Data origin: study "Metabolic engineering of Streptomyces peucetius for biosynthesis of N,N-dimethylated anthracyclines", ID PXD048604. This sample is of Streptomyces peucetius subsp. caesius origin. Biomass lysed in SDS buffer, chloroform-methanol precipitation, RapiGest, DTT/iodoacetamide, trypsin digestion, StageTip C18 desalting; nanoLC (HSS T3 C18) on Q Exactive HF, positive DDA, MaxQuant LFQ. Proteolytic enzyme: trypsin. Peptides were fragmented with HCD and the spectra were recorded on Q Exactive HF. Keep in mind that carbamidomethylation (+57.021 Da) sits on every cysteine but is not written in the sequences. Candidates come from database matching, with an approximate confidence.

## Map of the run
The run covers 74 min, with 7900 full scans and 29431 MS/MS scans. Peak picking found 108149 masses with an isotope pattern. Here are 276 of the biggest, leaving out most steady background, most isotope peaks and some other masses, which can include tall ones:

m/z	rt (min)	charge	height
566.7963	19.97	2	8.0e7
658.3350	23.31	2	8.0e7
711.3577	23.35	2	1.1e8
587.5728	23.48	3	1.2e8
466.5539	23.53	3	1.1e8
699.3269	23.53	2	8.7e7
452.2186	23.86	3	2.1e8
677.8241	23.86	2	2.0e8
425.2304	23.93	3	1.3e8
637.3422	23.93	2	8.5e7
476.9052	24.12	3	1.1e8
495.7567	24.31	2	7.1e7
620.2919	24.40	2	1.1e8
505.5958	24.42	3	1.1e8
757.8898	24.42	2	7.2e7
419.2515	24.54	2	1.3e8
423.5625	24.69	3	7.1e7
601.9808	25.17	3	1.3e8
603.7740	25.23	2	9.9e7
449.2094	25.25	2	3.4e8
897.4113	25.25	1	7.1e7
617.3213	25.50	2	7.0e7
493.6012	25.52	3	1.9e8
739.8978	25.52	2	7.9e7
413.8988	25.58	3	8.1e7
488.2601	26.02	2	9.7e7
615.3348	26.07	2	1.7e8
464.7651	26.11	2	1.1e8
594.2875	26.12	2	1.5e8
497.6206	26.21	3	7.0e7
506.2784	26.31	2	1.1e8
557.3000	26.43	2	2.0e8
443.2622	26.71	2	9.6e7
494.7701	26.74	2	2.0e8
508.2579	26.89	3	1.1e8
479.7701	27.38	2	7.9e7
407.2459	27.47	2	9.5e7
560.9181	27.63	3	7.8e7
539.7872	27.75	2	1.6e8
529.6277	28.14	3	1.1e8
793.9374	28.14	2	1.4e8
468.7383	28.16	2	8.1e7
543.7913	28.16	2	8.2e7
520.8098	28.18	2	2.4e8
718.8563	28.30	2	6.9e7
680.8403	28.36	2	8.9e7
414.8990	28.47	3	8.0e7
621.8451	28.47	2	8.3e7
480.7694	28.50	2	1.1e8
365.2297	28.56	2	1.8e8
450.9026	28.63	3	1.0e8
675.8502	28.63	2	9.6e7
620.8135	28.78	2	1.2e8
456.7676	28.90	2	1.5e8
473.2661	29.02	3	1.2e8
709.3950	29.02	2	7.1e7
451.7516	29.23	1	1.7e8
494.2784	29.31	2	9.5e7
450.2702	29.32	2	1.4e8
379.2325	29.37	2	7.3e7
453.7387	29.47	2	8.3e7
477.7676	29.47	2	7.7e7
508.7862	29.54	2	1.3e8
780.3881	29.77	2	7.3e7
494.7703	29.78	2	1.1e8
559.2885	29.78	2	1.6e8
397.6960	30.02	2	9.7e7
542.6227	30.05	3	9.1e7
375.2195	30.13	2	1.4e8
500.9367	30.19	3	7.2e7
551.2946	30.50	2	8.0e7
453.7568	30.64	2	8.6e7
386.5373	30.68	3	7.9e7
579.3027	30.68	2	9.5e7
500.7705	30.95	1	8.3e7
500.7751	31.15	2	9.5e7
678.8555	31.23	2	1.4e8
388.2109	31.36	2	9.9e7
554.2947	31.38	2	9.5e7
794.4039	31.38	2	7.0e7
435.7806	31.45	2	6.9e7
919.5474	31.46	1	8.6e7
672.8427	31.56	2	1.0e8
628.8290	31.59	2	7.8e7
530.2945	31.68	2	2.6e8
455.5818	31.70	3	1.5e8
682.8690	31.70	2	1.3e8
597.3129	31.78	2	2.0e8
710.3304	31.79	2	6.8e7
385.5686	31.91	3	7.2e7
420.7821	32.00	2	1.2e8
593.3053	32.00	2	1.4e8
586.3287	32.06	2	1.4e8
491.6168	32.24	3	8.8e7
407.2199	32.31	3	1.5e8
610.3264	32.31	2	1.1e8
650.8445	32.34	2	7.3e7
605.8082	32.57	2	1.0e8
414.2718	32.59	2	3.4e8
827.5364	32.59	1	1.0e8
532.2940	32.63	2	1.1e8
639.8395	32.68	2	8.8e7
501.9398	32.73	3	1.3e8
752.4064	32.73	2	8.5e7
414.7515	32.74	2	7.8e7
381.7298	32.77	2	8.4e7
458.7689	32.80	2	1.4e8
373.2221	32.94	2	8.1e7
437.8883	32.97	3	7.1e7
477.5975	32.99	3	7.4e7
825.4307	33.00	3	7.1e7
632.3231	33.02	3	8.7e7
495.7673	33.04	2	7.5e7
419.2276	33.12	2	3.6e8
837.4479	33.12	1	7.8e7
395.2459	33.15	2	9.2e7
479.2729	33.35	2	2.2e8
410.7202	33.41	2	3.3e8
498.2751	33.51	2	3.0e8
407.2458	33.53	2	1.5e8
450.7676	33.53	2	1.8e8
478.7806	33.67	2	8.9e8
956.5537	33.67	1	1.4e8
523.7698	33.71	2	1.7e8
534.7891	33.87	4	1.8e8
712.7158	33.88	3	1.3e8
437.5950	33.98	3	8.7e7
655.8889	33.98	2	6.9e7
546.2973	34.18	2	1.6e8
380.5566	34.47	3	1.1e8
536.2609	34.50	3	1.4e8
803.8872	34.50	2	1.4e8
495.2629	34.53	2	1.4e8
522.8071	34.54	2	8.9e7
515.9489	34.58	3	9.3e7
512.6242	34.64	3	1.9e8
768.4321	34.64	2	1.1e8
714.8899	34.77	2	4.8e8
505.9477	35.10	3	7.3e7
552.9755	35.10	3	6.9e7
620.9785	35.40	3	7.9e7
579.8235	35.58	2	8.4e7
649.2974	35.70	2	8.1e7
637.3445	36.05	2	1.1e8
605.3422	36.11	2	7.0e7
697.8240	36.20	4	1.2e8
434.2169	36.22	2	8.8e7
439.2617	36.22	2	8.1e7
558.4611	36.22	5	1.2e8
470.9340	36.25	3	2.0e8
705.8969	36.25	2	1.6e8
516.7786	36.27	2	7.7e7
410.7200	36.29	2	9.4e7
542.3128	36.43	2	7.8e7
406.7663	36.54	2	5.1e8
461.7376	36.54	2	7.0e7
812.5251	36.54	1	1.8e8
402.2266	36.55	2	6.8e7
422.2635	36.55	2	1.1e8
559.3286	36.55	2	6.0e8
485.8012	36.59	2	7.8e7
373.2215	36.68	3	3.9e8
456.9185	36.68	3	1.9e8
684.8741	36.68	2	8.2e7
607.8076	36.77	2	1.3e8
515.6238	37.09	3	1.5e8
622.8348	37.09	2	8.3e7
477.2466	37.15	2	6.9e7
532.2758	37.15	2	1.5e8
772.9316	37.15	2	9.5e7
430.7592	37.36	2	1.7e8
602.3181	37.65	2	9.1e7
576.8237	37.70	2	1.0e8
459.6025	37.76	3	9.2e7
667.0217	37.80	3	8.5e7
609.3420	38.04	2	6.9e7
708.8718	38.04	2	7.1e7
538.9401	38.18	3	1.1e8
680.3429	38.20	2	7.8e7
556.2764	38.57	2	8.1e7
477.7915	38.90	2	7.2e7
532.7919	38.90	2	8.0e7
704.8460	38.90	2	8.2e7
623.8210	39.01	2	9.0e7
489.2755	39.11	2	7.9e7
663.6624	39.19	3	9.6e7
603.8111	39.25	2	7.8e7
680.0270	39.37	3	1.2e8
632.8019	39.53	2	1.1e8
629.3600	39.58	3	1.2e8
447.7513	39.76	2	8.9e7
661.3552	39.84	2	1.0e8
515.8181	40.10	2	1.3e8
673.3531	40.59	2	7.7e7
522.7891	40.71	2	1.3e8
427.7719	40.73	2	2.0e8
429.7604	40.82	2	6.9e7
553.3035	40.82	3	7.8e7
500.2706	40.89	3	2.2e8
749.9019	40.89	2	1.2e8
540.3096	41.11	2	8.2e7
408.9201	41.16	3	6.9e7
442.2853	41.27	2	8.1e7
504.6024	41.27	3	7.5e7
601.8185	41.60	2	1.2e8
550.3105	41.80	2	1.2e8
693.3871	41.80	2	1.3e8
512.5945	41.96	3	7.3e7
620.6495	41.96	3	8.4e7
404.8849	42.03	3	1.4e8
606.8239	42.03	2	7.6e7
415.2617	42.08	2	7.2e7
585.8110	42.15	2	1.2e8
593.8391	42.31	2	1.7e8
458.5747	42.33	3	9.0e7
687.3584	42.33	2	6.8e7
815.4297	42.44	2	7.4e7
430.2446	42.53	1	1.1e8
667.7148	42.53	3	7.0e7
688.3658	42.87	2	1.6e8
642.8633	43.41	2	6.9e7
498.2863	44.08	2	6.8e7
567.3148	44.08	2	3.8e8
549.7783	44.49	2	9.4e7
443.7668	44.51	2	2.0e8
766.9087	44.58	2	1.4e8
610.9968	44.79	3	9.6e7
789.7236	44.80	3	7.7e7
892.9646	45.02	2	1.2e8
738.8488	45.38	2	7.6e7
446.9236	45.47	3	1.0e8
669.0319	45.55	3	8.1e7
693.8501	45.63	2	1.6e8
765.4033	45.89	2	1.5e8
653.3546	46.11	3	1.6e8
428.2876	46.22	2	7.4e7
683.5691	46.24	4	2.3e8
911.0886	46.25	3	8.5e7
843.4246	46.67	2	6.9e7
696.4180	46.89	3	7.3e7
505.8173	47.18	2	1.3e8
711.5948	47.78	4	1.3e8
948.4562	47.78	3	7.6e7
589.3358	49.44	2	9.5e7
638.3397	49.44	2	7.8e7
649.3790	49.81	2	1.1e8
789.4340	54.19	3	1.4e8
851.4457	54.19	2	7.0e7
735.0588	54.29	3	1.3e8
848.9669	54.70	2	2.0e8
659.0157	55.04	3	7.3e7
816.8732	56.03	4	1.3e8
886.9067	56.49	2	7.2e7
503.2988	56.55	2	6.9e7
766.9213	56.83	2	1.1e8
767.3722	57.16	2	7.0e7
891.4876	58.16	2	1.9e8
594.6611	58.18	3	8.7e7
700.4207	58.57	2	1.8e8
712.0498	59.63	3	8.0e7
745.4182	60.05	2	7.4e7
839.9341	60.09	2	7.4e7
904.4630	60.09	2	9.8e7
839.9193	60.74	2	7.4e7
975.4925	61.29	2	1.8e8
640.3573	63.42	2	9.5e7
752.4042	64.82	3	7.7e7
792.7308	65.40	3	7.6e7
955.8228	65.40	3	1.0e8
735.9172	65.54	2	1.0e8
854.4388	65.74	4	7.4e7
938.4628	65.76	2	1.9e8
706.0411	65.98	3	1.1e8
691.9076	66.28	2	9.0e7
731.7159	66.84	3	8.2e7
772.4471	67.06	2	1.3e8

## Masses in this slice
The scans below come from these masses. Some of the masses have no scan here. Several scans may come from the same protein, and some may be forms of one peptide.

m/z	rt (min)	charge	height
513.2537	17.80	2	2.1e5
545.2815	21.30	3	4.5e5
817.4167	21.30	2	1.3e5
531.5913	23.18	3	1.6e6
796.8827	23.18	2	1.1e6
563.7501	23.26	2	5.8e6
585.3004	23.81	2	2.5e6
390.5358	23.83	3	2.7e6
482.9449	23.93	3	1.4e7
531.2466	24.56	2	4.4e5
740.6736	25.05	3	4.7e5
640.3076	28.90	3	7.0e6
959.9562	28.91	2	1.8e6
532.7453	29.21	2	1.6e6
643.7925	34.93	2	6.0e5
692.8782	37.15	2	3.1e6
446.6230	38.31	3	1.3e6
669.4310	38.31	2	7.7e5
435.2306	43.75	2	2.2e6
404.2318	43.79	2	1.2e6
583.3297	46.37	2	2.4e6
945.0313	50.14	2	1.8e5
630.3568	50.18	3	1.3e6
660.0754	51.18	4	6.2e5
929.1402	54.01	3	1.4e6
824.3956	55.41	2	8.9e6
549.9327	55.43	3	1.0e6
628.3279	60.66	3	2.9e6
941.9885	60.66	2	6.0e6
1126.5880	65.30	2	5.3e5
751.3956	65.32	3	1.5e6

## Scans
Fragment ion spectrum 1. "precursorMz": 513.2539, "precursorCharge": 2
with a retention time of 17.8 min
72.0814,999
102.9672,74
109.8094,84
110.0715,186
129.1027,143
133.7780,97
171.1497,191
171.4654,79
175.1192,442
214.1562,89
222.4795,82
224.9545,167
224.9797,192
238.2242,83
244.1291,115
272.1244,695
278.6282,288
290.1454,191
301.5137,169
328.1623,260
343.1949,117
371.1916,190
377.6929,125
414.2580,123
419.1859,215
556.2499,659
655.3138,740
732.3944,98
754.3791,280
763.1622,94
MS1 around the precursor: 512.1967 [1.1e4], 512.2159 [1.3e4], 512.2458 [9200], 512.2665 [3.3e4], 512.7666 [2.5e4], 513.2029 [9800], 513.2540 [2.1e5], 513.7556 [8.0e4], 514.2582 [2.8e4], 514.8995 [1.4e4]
Peak annotations: {"72.08": "imm V", "110.07": "imm H", "175.12": "y1", "244.13": "a3", "272.12": "b3", "278.63": "y4^2+", "290.15": "y2", "328.16": "y5^2+", "343.19": "a4", "371.19": "b4", "377.69": "y6^2+", "419.19": "y3", "556.25": "y4", "655.31": "y5", "754.38": "y6"}
Call: GDVVVHEDR
Estimated confidence: 0.99
Competing matches: -

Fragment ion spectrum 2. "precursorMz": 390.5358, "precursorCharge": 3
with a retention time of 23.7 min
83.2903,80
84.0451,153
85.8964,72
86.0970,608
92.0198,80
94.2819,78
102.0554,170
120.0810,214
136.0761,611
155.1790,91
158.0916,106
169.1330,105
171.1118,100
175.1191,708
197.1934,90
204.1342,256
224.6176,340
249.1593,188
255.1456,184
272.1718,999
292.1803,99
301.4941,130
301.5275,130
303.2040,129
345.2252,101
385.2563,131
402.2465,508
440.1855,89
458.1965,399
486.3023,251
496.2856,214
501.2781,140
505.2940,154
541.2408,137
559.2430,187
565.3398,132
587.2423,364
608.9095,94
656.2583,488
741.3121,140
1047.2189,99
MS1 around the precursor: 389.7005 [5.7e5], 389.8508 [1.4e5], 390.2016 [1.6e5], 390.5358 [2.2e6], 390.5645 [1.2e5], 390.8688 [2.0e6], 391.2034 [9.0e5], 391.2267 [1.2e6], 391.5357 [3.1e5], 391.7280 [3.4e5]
Peak annotations: {"84.05": "imm E-H2O", "86.10": "imm L/I", "102.06": "a1", "158.09": "y1-NH3", "175.12": "y1", "255.15": "y2-NH3", "272.17": "y2", "292.18": "y5^2+", "385.26": "y3", "440.19": "b4-H2O", "458.20": "b4", "486.30": "y4", "559.24": "a5", "565.34": "y5-H2O", "587.24": "b5"}
Call: ERGDEPTIPR
Estimated confidence: 0.99
Competing matches: -

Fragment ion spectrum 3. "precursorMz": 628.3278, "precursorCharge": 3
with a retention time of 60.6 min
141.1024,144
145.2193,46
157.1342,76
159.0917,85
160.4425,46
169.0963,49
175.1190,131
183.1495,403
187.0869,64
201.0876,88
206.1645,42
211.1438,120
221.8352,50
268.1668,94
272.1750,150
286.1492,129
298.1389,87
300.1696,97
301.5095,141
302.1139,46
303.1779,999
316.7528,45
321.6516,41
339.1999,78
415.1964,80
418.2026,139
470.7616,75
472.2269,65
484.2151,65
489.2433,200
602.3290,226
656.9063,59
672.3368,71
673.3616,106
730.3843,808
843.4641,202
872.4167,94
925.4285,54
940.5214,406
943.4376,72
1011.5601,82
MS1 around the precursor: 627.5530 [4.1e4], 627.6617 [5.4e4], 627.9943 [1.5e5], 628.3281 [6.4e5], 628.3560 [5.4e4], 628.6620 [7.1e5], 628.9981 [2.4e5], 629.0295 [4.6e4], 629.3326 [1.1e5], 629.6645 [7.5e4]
Peak annotations: {"141.10": "AP-CO internal", "159.09": "imm W", "169.10": "AP internal", "175.12": "y1", "183.15": "PL-CO internal", "201.09": "AE internal", "211.14": "PL internal", "268.17": "PLG internal", "272.18": "a2", "286.15": "y2-NH3", "298.14": "EAP internal", "300.17": "b2", "302.11": "WD internal", "303.18": "y2", "339.20": "APLG internal", "415.20": "b3", "418.20": "y3", "470.76": "y9^2+", "484.22": "b4-H2O", "489.24": "y4", "602.33": "y5", "672.34": "b6", "673.36": "y6", "730.38": "y7", "843.46": "y8", "872.42": "b8", "925.43": "b9-H2O", "940.52": "y9", "943.44": "b9", "1011.56": "y10"}
Call: LWDSLGAEAPLGALADQR
Estimated confidence: 0.99
Competing matches: -

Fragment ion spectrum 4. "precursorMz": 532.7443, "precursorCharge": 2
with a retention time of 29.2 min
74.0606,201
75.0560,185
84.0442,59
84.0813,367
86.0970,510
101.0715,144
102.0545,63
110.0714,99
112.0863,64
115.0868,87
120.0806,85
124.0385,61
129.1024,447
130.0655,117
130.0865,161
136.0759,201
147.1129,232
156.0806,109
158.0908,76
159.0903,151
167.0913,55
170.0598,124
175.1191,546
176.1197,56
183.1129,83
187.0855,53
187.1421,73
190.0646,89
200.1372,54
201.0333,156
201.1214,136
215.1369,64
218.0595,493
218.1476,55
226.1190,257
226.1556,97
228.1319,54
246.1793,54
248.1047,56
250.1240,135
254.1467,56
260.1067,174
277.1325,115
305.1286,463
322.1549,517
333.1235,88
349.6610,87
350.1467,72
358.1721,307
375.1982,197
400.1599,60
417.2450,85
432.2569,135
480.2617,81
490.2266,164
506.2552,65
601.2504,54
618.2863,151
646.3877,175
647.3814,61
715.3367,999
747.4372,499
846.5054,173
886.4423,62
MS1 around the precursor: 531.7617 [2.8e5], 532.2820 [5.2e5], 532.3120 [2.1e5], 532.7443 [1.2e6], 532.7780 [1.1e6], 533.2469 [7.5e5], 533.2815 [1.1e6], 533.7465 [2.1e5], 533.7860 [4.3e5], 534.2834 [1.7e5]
Peak annotations: {"84.04": "imm E-H2O", "101.07": "imm Q", "102.05": "imm E", "112.09": "imm R-NH3", "136.08": "imm Y", "158.09": "y1-NH3", "159.09": "imm W", "175.12": "y1", "322.15": "a2", "349.66": "y6-NH3^2+", "350.15": "b2", "358.17": "y6^2+", "375.20": "y3", "490.23": "y4", "618.29": "y5", "715.34": "y6"}
Call: WYPQDAER
Estimated confidence: 0.99
Competing matches: -
Likely also present: GCVTITGTVR [z=2] - b2 218.06, y4 432.26, y6 646.39, y7 747.44, y8 846.51

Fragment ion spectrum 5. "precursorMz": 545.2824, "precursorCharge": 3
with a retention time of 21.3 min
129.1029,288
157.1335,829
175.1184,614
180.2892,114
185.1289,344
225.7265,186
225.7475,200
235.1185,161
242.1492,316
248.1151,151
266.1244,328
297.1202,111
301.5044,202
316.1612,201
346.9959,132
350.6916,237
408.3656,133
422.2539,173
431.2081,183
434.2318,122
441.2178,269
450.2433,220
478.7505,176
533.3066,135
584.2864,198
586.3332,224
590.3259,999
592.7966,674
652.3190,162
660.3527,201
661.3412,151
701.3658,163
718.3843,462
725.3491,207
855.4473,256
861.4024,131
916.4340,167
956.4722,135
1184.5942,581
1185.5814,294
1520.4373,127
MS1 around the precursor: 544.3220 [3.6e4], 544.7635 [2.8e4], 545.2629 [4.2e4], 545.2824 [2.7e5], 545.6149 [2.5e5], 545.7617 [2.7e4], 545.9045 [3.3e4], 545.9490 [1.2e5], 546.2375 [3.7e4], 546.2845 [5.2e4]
Peak annotations: {"157.13": "a2", "175.12": "y1", "185.13": "b2", "235.12": "HP internal", "242.15": "b3", "266.12": "HQ internal", "316.16": "y3-NH3", "350.69": "y7-H2O^2+", "422.25": "a5", "434.23": "y4", "450.24": "b5", "478.75": "y9^2+", "533.31": "y5", "584.29": "y11-NH3^2+", "590.33": "y6", "592.80": "y11^2+", "652.32": "y12-H2O^2+", "701.37": "y7-NH3", "718.38": "y7", "725.35": "y14^2+", "855.45": "y8", "916.43": "b9", "956.47": "y9", "1184.59": "y11"}
Call: ALGAHPMTHQGVTGTR
Estimated confidence: 0.99
Competing matches: -

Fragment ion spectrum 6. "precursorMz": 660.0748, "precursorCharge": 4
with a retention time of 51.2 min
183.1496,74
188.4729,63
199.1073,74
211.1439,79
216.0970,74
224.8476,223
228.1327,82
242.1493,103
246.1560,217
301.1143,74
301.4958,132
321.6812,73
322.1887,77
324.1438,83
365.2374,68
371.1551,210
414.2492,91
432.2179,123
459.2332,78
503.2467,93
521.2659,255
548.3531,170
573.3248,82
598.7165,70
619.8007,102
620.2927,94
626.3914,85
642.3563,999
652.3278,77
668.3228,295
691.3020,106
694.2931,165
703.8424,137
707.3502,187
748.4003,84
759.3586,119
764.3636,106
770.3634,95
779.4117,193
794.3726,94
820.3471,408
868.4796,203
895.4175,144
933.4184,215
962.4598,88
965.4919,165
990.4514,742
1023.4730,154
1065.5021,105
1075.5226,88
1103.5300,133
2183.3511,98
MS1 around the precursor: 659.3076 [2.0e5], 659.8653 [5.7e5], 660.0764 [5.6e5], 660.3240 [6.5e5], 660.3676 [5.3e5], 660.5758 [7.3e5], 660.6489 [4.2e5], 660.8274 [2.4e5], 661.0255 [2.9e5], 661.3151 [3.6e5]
Peak annotations: none made
Call: none found

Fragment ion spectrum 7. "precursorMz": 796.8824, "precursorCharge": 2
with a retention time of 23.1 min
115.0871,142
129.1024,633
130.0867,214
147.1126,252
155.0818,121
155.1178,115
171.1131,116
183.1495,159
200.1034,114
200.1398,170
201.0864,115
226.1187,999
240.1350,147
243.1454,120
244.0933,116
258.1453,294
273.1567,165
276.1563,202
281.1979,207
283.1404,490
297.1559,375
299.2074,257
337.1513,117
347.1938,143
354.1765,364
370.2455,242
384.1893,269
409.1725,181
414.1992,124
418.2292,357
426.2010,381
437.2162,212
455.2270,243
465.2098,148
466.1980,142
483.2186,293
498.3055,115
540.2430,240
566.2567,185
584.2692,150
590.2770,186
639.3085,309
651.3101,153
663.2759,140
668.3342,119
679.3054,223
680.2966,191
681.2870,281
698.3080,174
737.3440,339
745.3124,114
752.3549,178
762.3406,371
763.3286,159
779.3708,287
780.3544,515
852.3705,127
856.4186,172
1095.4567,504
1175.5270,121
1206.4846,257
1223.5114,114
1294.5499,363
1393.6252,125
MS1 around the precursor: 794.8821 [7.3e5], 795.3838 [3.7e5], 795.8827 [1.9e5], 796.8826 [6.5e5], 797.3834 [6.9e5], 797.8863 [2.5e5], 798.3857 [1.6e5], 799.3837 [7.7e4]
Peak annotations: {"129.10": "y1-H2O", "130.09": "y1-NH3", "147.11": "y1", "200.14": "b2", "244.09": "GGE internal", "258.15": "y2-H2O", "276.16": "y2", "281.20": "b3-H2O", "299.21": "b3", "347.19": "y3", "370.25": "b4", "418.23": "y4", "498.31": "b5", "590.28": "y6", "737.34": "y7", "852.37": "y8", "856.42": "b9", "1095.46": "y11", "1175.53": "b12", "1206.48": "y12-NH3", "1223.51": "y12", "1294.55": "y13", "1393.63": "y14"}
Call: KAVAQGGEDFGDAAEK
Estimated confidence: 0.99
Competing matches: -

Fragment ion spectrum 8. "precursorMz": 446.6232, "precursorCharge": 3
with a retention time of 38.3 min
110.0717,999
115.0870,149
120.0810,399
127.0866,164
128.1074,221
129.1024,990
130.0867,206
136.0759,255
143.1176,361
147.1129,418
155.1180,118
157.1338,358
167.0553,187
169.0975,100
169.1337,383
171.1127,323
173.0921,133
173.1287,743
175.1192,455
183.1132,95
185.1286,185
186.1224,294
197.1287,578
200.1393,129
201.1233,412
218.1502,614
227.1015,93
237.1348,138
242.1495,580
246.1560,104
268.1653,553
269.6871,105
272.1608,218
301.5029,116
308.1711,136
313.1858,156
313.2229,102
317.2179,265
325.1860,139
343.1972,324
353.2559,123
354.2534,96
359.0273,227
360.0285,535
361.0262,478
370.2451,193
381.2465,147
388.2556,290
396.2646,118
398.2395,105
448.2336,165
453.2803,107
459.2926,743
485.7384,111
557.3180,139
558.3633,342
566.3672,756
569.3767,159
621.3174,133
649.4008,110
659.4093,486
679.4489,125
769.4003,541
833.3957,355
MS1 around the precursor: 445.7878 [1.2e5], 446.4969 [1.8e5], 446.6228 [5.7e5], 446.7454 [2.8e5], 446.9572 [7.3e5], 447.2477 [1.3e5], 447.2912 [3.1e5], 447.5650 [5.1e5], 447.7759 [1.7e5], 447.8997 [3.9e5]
Peak annotations: {"129.10": "y1-H2O", "130.09": "y1-NH3", "143.12": "a2", "147.11": "y1", "171.11": "b2", "200.14": "y2-H2O", "201.12": "y2-NH3", "218.15": "y2", "242.15": "VAA internal", "268.17": "PVA internal", "272.16": "TVA internal", "313.19": "AAVA internal", "317.22": "y3", "343.20": "TVAA internal", "370.25": "y4-H2O", "388.26": "y4", "396.26": "b4", "459.29": "y5", "558.36": "y6", "566.37": "b6", "659.41": "y7", "679.45": "b7"}
Call: IGKPVAITVAAVAK
Estimated confidence: 0.99
Competing matches: -

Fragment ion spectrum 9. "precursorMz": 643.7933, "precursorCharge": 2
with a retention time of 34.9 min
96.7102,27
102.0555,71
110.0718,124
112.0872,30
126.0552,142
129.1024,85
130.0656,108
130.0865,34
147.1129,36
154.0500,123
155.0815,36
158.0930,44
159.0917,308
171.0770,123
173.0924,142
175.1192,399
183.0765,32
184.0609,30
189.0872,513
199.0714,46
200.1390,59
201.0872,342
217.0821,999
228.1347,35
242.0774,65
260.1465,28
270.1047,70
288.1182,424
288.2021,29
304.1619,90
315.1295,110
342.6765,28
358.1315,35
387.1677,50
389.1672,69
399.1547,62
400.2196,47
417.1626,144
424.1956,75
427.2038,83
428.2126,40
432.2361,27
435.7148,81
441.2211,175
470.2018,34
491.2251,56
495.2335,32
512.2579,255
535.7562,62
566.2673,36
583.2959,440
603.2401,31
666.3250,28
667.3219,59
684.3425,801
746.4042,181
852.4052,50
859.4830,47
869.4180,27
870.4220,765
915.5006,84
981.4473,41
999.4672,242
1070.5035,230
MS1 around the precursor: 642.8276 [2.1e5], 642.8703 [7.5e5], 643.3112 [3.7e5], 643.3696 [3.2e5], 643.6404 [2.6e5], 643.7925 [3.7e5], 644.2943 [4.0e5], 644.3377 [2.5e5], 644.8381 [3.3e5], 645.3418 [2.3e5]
Peak annotations: {"102.06": "imm E", "110.07": "imm H", "112.09": "imm R-NH3", "155.08": "TA-H2O internal", "158.09": "y1-NH3", "159.09": "imm W", "173.09": "TA internal", "175.12": "y1", "183.08": "EA-H2O internal", "189.09": "a2", "199.07": "b2-H2O", "201.09": "EA internal", "217.08": "b2", "288.12": "b3", "304.16": "y2", "342.68": "y6^2+", "387.17": "AEW internal", "389.17": "a4", "399.15": "b4-H2O", "417.16": "b4", "424.20": "y3-NH3", "427.20": "y7-NH3^2+", "435.71": "y7^2+", "441.22": "y3", "495.23": "y4-NH3", "512.26": "y4", "535.76": "y9^2+", "566.27": "y5-NH3", "583.30": "y5", "603.24": "b5", "667.32": "y6-NH3", "684.34": "y6", "852.41": "y7-H2O", "870.42": "y7", "981.45": "y8-H2O", "999.47": "y8", "1070.50": "y9"}
Call: SEAEWTAAHER
Estimated confidence: 0.99
Competing matches: -

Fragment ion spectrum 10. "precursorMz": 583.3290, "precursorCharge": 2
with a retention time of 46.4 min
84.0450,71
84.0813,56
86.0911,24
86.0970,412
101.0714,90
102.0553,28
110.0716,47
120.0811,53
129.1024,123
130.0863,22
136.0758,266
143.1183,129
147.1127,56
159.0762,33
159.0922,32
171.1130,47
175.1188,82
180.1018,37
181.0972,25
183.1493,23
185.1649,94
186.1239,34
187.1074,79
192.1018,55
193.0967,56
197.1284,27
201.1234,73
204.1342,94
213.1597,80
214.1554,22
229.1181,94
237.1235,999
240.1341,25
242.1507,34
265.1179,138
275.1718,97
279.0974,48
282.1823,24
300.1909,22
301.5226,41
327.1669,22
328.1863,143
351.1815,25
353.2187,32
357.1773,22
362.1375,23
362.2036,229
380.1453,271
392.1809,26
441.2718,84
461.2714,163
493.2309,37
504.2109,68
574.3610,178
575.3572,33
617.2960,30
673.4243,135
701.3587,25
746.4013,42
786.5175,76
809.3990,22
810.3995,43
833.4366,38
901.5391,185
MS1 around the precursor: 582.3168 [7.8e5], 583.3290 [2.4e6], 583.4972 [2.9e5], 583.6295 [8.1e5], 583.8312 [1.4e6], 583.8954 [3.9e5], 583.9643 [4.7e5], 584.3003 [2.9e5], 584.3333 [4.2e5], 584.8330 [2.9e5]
Peak annotations: {"84.08": "imm K-NH3", "86.10": "imm L/I", "129.10": "y1-H2O", "130.09": "y1-NH3", "136.08": "imm Y", "147.11": "y1", "159.08": "SA internal", "185.16": "LV-CO internal", "186.12": "y2-H2O", "187.11": "y2-NH3", "201.12": "DL-CO internal", "204.13": "y2", "213.16": "LV internal", "229.12": "DL internal", "237.12": "a2", "265.12": "b2", "275.17": "y3", "279.10": "YD internal", "282.18": "LVS-H2O internal", "300.19": "LVS internal", "328.19": "DLV internal", "362.14": "b3-H2O", "362.20": "y4", "380.15": "b3", "392.18": "YDL internal", "441.27": "DLVL internal", "461.27": "y5", "493.23": "b4", "574.36": "y6", "673.42": "y7", "901.54": "y9"}
Call: TYDLVLVSAGK
Estimated confidence: 0.99
Competing matches: -

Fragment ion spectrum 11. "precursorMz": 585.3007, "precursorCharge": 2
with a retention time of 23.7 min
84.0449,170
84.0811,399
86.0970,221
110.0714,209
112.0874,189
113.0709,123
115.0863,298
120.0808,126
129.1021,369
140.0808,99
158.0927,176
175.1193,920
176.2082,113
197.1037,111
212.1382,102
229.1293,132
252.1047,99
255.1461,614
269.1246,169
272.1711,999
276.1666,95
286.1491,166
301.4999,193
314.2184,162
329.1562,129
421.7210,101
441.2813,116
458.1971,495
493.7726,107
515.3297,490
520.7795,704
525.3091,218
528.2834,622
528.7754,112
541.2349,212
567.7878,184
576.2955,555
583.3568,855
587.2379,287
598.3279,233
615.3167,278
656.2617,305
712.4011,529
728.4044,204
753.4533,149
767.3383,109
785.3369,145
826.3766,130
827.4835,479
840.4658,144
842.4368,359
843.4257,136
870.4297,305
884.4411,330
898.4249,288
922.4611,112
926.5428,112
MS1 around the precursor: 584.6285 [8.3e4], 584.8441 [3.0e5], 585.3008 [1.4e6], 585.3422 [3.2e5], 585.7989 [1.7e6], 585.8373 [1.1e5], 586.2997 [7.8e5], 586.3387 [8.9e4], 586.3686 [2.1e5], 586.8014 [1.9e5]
The same neutral mass as scan 2, in a different charge state and at about the same time. Recurring here: scan 2's b4, b5, y1 and y2.
Peak annotations: {"84.04": "imm E-H2O", "86.10": "imm L/I", "112.09": "imm R-NH3", "158.09": "y1-NH3", "175.12": "y1", "255.15": "y2-NH3", "269.12": "b2-NH3", "272.17": "y2", "286.15": "b2", "329.16": "RGD internal", "458.20": "b4", "520.78": "y9^2+", "576.30": "precursor-H2O^2+", "583.36": "y5", "587.24": "b5", "712.40": "y6", "767.34": "b7-H2O", "785.34": "b7", "870.43": "a8", "884.44": "y8", "898.42": "b8"}
Call: ERGDEPTIPR
Estimated confidence: 0.99
Competing matches: -

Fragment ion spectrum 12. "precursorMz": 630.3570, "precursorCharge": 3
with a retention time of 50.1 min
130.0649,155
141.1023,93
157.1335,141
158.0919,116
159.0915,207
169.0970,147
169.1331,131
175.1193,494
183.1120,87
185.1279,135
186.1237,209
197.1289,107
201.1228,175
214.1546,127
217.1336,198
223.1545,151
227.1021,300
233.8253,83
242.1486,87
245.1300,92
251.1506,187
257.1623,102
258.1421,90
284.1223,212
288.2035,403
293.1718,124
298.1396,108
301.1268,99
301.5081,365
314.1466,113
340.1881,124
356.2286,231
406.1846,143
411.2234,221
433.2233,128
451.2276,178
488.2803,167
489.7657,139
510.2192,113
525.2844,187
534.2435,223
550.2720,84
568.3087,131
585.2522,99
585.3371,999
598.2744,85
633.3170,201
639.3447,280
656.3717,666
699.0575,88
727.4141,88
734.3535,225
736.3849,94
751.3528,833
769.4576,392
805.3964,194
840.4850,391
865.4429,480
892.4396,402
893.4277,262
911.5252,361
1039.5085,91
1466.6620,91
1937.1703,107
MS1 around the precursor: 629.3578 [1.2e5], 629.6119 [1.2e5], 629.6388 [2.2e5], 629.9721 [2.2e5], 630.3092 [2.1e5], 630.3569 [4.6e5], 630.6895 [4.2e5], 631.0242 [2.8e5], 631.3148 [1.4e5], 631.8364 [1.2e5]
Peak annotations: {"141.10": "PA-CO internal", "157.13": "LA-CO internal", "158.09": "y1-NH3", "169.10": "PA internal", "169.13": "VP-CO internal", "175.12": "y1", "185.13": "LA internal", "186.12": "GK internal", "197.13": "VP internal", "227.10": "PE internal", "257.16": "b3", "284.12": "PAD internal", "288.20": "y2", "293.17": "y5^2+", "298.14": "PAE internal", "340.19": "PEL internal", "356.23": "b4", "411.22": "PELA internal", "433.22": "b9^2+", "488.28": "y4", "489.77": "b10^2+", "510.22": "PADPE internal", "525.28": "b11^2+", "568.31": "y5-NH3", "585.34": "y5", "639.34": "b7", "656.37": "y6", "736.38": "b8", "769.46": "y7", "840.49": "y8", "865.44": "b9", "911.53": "y9"}
Call: AGKVPADPELAALAPAELR
Estimated confidence: 0.99
Competing matches: -

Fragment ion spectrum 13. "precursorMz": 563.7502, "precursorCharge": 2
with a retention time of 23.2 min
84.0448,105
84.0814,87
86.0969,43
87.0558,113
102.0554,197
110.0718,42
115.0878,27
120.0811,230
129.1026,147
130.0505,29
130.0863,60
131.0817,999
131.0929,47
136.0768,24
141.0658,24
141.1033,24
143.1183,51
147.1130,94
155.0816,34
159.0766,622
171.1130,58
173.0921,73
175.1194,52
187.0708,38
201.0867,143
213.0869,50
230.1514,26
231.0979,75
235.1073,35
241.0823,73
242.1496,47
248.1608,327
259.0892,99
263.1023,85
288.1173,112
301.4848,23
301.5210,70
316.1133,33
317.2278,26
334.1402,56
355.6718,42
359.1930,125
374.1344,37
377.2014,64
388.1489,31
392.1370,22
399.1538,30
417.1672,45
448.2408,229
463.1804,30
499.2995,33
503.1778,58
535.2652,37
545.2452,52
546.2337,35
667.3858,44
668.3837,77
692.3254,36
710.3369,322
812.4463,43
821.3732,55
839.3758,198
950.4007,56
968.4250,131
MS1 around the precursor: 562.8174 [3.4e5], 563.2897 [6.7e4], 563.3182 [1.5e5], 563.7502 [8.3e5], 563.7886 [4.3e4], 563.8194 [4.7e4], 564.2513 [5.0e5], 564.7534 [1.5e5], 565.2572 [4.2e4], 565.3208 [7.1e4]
Peak annotations: {"84.04": "imm E-H2O", "84.08": "imm K-NH3", "102.06": "imm E", "120.08": "imm F", "129.10": "y1-H2O", "130.09": "y1-NH3", "131.08": "a2", "141.07": "b2-H2O", "147.11": "y1", "159.08": "b2", "173.09": "AE-CO internal", "187.07": "DA internal", "201.09": "AE internal", "213.09": "ET-H2O internal", "230.15": "y2-H2O", "231.10": "ET internal", "235.11": "FD-CO internal", "248.16": "y2", "263.10": "FD internal", "288.12": "b3", "316.11": "DAE internal", "334.14": "FDA internal", "355.67": "y6^2+", "359.19": "y3-H2O", "377.20": "y3", "399.15": "b4-H2O", "448.24": "y4", "463.18": "EFDA internal", "692.33": "y6-H2O", "710.34": "y6", "821.37": "y7-H2O", "839.38": "y7", "968.43": "y8"}
Call: SAEEFDAETK
Estimated confidence: 0.99
Competing matches: -

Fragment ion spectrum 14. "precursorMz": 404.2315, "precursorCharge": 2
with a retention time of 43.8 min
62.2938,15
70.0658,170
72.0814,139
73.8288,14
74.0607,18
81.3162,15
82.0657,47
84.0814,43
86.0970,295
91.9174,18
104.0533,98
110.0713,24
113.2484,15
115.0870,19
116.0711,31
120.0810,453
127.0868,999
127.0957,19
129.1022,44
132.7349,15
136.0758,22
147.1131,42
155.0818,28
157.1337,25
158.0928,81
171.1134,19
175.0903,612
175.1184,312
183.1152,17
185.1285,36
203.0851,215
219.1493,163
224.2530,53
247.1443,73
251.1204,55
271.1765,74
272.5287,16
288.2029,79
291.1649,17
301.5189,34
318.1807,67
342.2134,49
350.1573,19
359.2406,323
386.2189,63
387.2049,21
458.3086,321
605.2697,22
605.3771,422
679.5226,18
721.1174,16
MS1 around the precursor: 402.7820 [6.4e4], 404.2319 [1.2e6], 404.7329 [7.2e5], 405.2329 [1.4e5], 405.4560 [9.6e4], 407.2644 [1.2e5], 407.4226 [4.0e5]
Peak annotations: {"72.08": "imm V", "86.10": "imm L/I", "104.05": "imm M", "120.08": "imm F", "157.13": "AL-CO internal", "158.09": "y1-NH3", "171.11": "VA internal", "175.09": "a2", "175.12": "y1", "185.13": "AL internal", "203.09": "b2", "219.15": "FV-CO internal", "247.14": "FV internal", "271.18": "y2-NH3", "288.20": "y2", "318.18": "FVA internal", "342.21": "y3-NH3", "350.16": "b3", "359.24": "y3", "458.31": "y4", "605.38": "y5"}
Call: AMFVALR
Estimated confidence: 0.99
Competing matches: -

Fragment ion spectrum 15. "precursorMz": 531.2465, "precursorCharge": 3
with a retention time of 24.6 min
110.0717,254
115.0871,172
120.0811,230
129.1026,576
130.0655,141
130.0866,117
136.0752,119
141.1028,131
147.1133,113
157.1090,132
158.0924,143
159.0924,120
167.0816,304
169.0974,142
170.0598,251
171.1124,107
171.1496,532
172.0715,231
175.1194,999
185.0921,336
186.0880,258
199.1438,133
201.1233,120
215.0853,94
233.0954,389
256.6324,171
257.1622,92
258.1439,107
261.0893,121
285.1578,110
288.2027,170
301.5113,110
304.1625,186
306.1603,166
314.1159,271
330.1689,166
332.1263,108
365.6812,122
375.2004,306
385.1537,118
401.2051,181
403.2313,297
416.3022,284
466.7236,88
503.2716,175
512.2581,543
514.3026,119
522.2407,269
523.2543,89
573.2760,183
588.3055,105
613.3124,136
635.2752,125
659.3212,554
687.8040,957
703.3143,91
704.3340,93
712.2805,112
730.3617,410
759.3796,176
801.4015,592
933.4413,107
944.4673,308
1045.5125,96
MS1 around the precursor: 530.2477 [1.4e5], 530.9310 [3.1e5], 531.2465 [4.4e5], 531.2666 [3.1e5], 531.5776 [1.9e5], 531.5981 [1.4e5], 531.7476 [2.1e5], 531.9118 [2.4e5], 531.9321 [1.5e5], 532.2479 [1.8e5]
Peak annotations: none made
Call: no reliable match

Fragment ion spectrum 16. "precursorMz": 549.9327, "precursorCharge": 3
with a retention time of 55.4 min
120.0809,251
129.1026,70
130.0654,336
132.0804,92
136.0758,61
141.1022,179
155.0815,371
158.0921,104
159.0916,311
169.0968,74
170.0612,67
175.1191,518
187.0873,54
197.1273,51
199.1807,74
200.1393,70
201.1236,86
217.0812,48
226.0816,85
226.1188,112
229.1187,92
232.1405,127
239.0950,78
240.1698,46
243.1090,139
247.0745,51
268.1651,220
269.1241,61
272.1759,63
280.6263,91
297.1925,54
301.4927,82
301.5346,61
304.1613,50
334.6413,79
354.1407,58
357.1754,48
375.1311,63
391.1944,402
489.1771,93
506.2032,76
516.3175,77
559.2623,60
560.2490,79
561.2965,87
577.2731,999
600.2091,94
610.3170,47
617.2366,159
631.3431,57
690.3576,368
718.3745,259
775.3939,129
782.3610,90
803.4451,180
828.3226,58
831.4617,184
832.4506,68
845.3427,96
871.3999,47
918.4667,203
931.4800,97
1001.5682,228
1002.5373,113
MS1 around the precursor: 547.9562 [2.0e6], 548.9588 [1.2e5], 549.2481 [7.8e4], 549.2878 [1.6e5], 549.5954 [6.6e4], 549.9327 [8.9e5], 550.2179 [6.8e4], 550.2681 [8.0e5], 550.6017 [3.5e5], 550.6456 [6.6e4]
Peak annotations: {"158.09": "y1-NH3", "159.09": "imm W", "175.12": "y1", "201.12": "LD-CO internal", "217.08": "SE internal", "229.12": "LD internal", "243.11": "QN internal", "247.07": "b2", "280.63": "y4-NH3^2+", "304.16": "y2", "357.18": "QLD internal", "375.13": "b3", "391.19": "y3", "489.18": "b4", "559.26": "y4-H2O", "560.25": "y4-NH3", "577.27": "y4", "600.21": "b5-NH3", "617.24": "b5", "690.36": "y5", "803.45": "y6", "828.32": "b7-NH3", "845.34": "b7", "918.47": "y7"}
Call: MDQNQLDILWSER
Estimated confidence: 0.99
Competing matches: -

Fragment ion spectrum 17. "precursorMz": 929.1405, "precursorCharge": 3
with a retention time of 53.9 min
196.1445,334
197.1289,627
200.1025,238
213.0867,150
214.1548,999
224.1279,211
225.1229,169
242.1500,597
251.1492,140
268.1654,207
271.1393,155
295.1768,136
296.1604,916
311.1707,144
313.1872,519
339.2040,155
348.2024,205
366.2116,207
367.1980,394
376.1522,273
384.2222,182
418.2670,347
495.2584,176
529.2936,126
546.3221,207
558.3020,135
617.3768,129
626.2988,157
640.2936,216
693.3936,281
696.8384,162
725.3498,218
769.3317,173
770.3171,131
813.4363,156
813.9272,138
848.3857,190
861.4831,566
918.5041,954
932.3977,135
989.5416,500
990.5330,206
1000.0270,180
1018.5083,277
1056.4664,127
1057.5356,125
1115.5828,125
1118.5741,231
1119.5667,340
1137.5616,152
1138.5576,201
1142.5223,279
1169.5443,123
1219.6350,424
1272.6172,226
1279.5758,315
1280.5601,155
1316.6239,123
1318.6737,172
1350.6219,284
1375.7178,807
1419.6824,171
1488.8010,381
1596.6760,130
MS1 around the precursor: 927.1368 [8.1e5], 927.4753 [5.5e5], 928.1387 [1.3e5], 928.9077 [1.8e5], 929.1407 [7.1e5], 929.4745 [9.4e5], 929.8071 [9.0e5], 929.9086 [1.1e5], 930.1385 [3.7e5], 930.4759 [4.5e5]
Peak annotations: {"200.10": "AQ internal", "214.15": "a2", "225.12": "b2-NH3", "242.15": "b2", "251.15": "LH internal", "271.14": "AAQ internal", "295.18": "b3-H2O", "296.16": "b3-NH3", "313.19": "b3", "348.20": "PLH internal", "366.21": "b4-H2O", "367.20": "b4-NH3", "376.15": "DYP internal", "384.22": "b4", "418.27": "y4", "495.26": "b5-NH3", "529.29": "y5-NH3", "546.32": "y5", "617.38": "PLHLGV internal", "640.29": "b11-H2O^2+", "693.39": "y6", "696.84": "b12-H2O^2+", "725.35": "b13-H2O^2+", "769.33": "b7-H2O", "770.32": "b7-NH3", "813.44": "y16^2+", "861.48": "y8", "918.50": "y9", "932.40": "b8-H2O", "989.54": "y10", "1000.03": "y19^2+", "1057.54": "y20^2+", "1118.57": "y11", "1137.56": "y21^2+", "1142.52": "b10-H2O", "1219.64": "y12", "1272.62": "y24^2+", "1279.58": "b11-H2O", "1280.56": "b11-NH3", "1375.72": "y14", "1488.80": "y15"}
Call: QLAAQCDYPLHLGVTEAGPAFQGTIK
Estimated confidence: 0.99
Competing matches: -

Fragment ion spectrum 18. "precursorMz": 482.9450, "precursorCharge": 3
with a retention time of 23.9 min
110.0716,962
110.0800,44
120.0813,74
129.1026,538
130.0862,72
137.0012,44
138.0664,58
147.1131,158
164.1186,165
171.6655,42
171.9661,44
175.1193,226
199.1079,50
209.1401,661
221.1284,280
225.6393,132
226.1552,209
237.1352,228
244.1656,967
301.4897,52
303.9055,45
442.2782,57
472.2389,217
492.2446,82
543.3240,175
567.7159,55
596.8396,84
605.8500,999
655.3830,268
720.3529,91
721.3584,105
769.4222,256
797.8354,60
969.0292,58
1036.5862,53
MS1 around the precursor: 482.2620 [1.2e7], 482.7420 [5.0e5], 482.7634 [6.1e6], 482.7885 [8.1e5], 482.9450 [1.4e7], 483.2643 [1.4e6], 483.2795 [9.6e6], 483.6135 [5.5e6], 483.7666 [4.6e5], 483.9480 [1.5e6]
Peak annotations: {"110.07": "imm H", "175.12": "y1", "209.14": "a2", "237.14": "b2", "442.28": "ATLR internal", "543.32": "y5", "596.84": "y11-H2O^2+", "605.85": "y11^2+", "655.38": "y12^2+", "769.42": "y7"}
Call: HVATLRPEPATVR
Estimated confidence: 0.90
Competing matches: -

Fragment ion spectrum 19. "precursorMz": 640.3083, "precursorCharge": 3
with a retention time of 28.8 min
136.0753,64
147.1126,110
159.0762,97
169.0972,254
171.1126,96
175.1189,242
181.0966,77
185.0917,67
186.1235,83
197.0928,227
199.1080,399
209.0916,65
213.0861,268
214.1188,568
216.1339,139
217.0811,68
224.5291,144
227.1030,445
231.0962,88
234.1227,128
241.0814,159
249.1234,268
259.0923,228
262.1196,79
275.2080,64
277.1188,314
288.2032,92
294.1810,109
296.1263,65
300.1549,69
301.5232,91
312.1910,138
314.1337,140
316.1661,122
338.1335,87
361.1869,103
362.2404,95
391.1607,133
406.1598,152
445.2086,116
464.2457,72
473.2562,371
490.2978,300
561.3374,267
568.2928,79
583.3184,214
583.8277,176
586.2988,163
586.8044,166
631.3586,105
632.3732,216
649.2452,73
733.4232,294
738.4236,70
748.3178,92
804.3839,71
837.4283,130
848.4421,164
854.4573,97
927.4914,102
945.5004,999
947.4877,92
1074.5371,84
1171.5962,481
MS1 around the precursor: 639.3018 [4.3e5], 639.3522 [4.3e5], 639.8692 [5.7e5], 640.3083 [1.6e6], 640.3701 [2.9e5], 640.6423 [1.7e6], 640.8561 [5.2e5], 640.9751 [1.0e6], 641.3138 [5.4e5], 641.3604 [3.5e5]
Peak annotations: {"147.11": "y1", "159.08": "AS internal", "185.09": "PD-CO internal", "186.12": "a2", "197.09": "b2-NH3", "199.11": "EP-CO internal", "209.09": "EP-H2O internal", "213.09": "PD internal", "214.12": "b2", "216.13": "SK internal", "217.08": "DT internal", "227.10": "EP internal", "231.10": "EE-CO internal", "234.12": "NF-CO internal", "241.08": "EE-H2O internal", "249.12": "FE-CO internal", "259.09": "EE internal", "262.12": "NF internal", "275.21": "y2", "277.12": "FE internal", "296.13": "PDT-H2O internal", "314.13": "PDT internal", "361.19": "b3", "362.24": "y3", "391.16": "NFE internal", "406.16": "FEE internal", "464.25": "y10-H2O^2+", "473.26": "y10^2+", "490.30": "y5", "561.34": "y6", "586.30": "y12^2+", "586.80": "y12^2+ iso1", "632.37": "y7", "733.42": "y8", "748.32": "b6", "848.44": "y9", "927.49": "y10-H2O", "945.50": "y10", "1074.54": "y11", "1171.60": "y12"}
Call: VNFEEEPEPDTAAGASKK
Estimated confidence: 0.99
Competing matches: -

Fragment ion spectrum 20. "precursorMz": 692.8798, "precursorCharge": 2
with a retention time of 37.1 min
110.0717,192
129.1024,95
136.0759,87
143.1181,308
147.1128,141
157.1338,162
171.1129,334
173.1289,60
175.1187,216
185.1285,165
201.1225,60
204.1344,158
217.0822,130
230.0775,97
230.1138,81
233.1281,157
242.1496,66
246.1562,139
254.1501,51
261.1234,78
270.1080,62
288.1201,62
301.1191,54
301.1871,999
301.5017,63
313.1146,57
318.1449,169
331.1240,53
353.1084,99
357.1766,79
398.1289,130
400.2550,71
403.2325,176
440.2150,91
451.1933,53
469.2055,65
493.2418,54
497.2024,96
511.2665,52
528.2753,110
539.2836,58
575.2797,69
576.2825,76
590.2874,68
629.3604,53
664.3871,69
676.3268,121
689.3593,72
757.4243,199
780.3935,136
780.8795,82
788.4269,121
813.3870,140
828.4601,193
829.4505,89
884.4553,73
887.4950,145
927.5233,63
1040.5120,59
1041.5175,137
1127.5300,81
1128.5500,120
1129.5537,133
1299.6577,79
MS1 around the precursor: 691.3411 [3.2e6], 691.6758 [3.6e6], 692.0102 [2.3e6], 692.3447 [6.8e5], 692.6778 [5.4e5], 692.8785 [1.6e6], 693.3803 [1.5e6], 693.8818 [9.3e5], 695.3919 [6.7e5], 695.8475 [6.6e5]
Peak annotations: {"129.10": "y1-H2O", "143.12": "a2", "147.11": "y1", "171.11": "b2", "204.13": "y2", "230.11": "GAT internal", "242.15": "b3", "254.15": "VPG internal", "270.11": "ADT-H2O internal", "288.12": "ADT internal", "301.19": "y3", "357.18": "b4", "400.26": "y4", "440.22": "b5-H2O", "539.28": "b6-H2O", "629.36": "y6", "757.42": "y8", "828.46": "y9", "927.52": "y10"}
Call: GLADTVAGATQVPGK
Estimated confidence: 0.99
Competing matches: -
Likely also present: IANDTPYGLSGAVHTGDVER [z=3] - y1 175.12, b2 185.13, y3 403.23, y5 575.28, y6 676.33, y7 813.39, y10 1040.51

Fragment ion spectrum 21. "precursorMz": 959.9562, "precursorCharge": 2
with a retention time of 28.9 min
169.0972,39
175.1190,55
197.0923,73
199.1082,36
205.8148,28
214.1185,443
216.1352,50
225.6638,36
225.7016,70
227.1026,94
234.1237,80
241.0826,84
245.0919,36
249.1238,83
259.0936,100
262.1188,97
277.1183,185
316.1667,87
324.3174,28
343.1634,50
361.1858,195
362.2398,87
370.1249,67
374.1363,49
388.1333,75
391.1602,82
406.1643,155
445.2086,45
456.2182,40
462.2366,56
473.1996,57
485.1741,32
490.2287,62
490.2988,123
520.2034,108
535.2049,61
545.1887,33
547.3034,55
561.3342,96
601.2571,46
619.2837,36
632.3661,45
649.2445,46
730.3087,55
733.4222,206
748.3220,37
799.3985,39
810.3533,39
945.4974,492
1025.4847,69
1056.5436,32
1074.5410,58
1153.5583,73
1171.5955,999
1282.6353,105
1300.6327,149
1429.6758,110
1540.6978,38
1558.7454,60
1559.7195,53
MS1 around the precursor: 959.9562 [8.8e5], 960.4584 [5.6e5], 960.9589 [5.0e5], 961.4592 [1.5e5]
The same neutral mass as scan 19, in a different charge state and at about the same time. Shared peaks include that scan's y3, y5, y6, y7, y8, y10, y11 and y12.
Peak annotations: {"197.09": "b2-NH3", "199.11": "EP-CO internal", "214.12": "b2", "216.14": "SK internal", "227.10": "EP internal", "234.12": "NF-CO internal", "241.08": "EE-H2O internal", "249.12": "FE-CO internal", "259.09": "EE internal", "262.12": "NF internal", "277.12": "FE internal", "361.19": "b3", "362.24": "y3", "370.12": "EEE-H2O internal", "388.13": "EEE internal", "391.16": "NFE internal", "462.24": "a4", "473.20": "b4-NH3", "490.23": "b4", "490.30": "y5", "520.20": "NFEE internal", "535.20": "FEEE internal", "561.33": "y6", "601.26": "b5-H2O", "632.37": "y7", "730.31": "b6-H2O", "733.42": "y8", "748.32": "b6", "945.50": "y10", "1056.54": "y11-H2O", "1074.54": "y11", "1171.60": "y12", "1282.64": "y13-H2O", "1300.63": "y13", "1429.68": "y14", "1540.70": "y15-H2O"}
Call: VNFEEEPEPDTAAGASKK
Estimated confidence: 0.99
Competing matches: -

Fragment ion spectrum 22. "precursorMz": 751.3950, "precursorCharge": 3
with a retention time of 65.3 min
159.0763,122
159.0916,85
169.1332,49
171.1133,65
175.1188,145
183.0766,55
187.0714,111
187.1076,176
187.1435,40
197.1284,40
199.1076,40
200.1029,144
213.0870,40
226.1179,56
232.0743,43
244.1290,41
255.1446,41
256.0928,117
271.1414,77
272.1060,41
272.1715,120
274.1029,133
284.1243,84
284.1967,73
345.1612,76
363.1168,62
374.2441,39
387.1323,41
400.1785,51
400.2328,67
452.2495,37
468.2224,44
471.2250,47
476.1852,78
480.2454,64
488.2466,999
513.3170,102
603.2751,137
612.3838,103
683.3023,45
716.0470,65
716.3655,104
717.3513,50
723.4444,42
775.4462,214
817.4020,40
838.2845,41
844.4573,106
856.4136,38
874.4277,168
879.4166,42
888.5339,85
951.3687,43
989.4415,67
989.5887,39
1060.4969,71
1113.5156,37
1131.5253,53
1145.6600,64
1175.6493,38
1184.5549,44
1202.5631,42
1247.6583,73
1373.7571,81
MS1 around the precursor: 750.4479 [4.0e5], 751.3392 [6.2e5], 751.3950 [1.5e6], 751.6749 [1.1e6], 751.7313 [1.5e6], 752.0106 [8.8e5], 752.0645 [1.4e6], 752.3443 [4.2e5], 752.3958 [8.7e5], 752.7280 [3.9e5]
Peak annotations: {"159.09": "imm W", "175.12": "y1", "183.08": "b2-NH3", "200.10": "b2", "255.14": "y2-NH3", "271.14": "b3", "272.17": "y2", "284.12": "PDA internal", "400.18": "b4", "400.23": "y3", "480.25": "PDAPV internal", "513.32": "y4", "612.38": "y5", "683.30": "b7", "775.45": "y6", "879.42": "b9", "888.53": "y7", "989.59": "y8", "1060.50": "b11-NH3", "1175.65": "y9", "1373.76": "y11"}
Call: AQAEPDAPVPTWTLYVLQPR
Estimated confidence: 0.99
Competing matches: -
Likely also present: DASMAMCALVAAADGTIDPSER [z=3] - b2 187.07, b3 274.10, y4 488.25, y5 603.28, y7 817.40, b8 838.28, y8 874.43, b9 951.37, y11 1131.53, y12 1202.56

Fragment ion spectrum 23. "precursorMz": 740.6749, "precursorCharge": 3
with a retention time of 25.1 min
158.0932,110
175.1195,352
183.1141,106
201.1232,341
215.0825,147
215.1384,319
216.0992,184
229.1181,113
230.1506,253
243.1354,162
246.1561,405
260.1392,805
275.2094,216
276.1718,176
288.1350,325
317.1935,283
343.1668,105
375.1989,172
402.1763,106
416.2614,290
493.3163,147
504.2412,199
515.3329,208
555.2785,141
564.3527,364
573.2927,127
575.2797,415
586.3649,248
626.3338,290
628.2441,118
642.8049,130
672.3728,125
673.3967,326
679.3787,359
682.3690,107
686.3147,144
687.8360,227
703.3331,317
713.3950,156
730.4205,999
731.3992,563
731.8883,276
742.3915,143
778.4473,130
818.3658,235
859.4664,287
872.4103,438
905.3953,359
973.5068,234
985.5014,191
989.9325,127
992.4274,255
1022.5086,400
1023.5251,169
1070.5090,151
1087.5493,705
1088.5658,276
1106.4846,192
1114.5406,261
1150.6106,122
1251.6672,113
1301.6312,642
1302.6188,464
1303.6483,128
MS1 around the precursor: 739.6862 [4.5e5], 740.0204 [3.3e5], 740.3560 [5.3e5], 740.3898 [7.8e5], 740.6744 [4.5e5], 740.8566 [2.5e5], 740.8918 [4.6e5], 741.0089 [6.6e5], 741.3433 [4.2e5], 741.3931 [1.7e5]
Peak annotations: {"158.09": "y1-NH3", "175.12": "y1", "215.14": "a2", "243.14": "b2", "246.16": "y2", "343.17": "y6-H2O^2+", "375.20": "y3", "504.24": "y4", "575.28": "y5", "686.31": "y6-NH3", "703.33": "y6", "818.37": "y7", "872.41": "b7", "905.40": "y8", "985.50": "b8", "992.43": "y9", "1106.48": "y10", "1114.54": "b9"}
Call: LEDQRTELENSSDQAEEAR
Estimated confidence: 0.99
Competing matches: -

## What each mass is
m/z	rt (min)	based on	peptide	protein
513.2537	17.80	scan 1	GDVVVHEDR	-
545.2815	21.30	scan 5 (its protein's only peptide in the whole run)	ALGAHPMTHQGVTGTR	glgB (rests on one peptide)
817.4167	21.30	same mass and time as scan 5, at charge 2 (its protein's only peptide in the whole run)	ALGAHPMTHQGVTGTR	glgB (rests on one peptide)
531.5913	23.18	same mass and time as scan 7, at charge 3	KAVAQGGEDFGDAAEK	-
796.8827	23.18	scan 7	KAVAQGGEDFGDAAEK	-
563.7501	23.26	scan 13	SAEEFDAETK	-
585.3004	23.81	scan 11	ERGDEPTIPR	-
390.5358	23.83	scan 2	ERGDEPTIPR	-
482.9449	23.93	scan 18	HVATLRPEPATVR	-
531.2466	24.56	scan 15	no label	-
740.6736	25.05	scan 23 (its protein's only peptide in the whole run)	LEDQRTELENSSDQAEEAR	DUF881 domain-containing protein (A0ABY6I1Y5) (rests on one peptide)
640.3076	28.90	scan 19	VNFEEEPEPDTAAGASKK	-
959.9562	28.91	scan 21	VNFEEEPEPDTAAGASKK	-
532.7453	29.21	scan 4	WYPQDAER	-
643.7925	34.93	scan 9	SEAEWTAAHER	-
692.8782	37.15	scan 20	GLADTVAGATQVPGK	-
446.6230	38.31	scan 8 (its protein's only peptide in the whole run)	IGKPVAITVAAVAK	IclR family transcriptional regulator (A0ABY6IAU5) (rests on one peptide)
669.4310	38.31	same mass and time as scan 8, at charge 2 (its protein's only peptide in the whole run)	IGKPVAITVAAVAK	IclR family transcriptional regulator (A0ABY6IAU5) (rests on one peptide)
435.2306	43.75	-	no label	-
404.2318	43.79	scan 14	AMFVALR	-
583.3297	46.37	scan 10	TYDLVLVSAGK	-
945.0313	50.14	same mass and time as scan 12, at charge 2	AGKVPADPELAALAPAELR	-
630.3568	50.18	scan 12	AGKVPADPELAALAPAELR	-
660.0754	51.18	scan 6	no label	-
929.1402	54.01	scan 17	QLAAQCDYPLHLGVTEAGPAFQGTIK	-
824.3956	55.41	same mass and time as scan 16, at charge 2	MDQNQLDILWSER	-
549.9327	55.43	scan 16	MDQNQLDILWSER	-
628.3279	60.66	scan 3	LWDSLGAEAPLGALADQR	-
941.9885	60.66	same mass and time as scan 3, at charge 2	LWDSLGAEAPLGALADQR	-
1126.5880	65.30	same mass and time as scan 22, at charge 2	AQAEPDAPVPTWTLYVLQPR	-
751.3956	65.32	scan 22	AQAEPDAPVPTWTLYVLQPR	-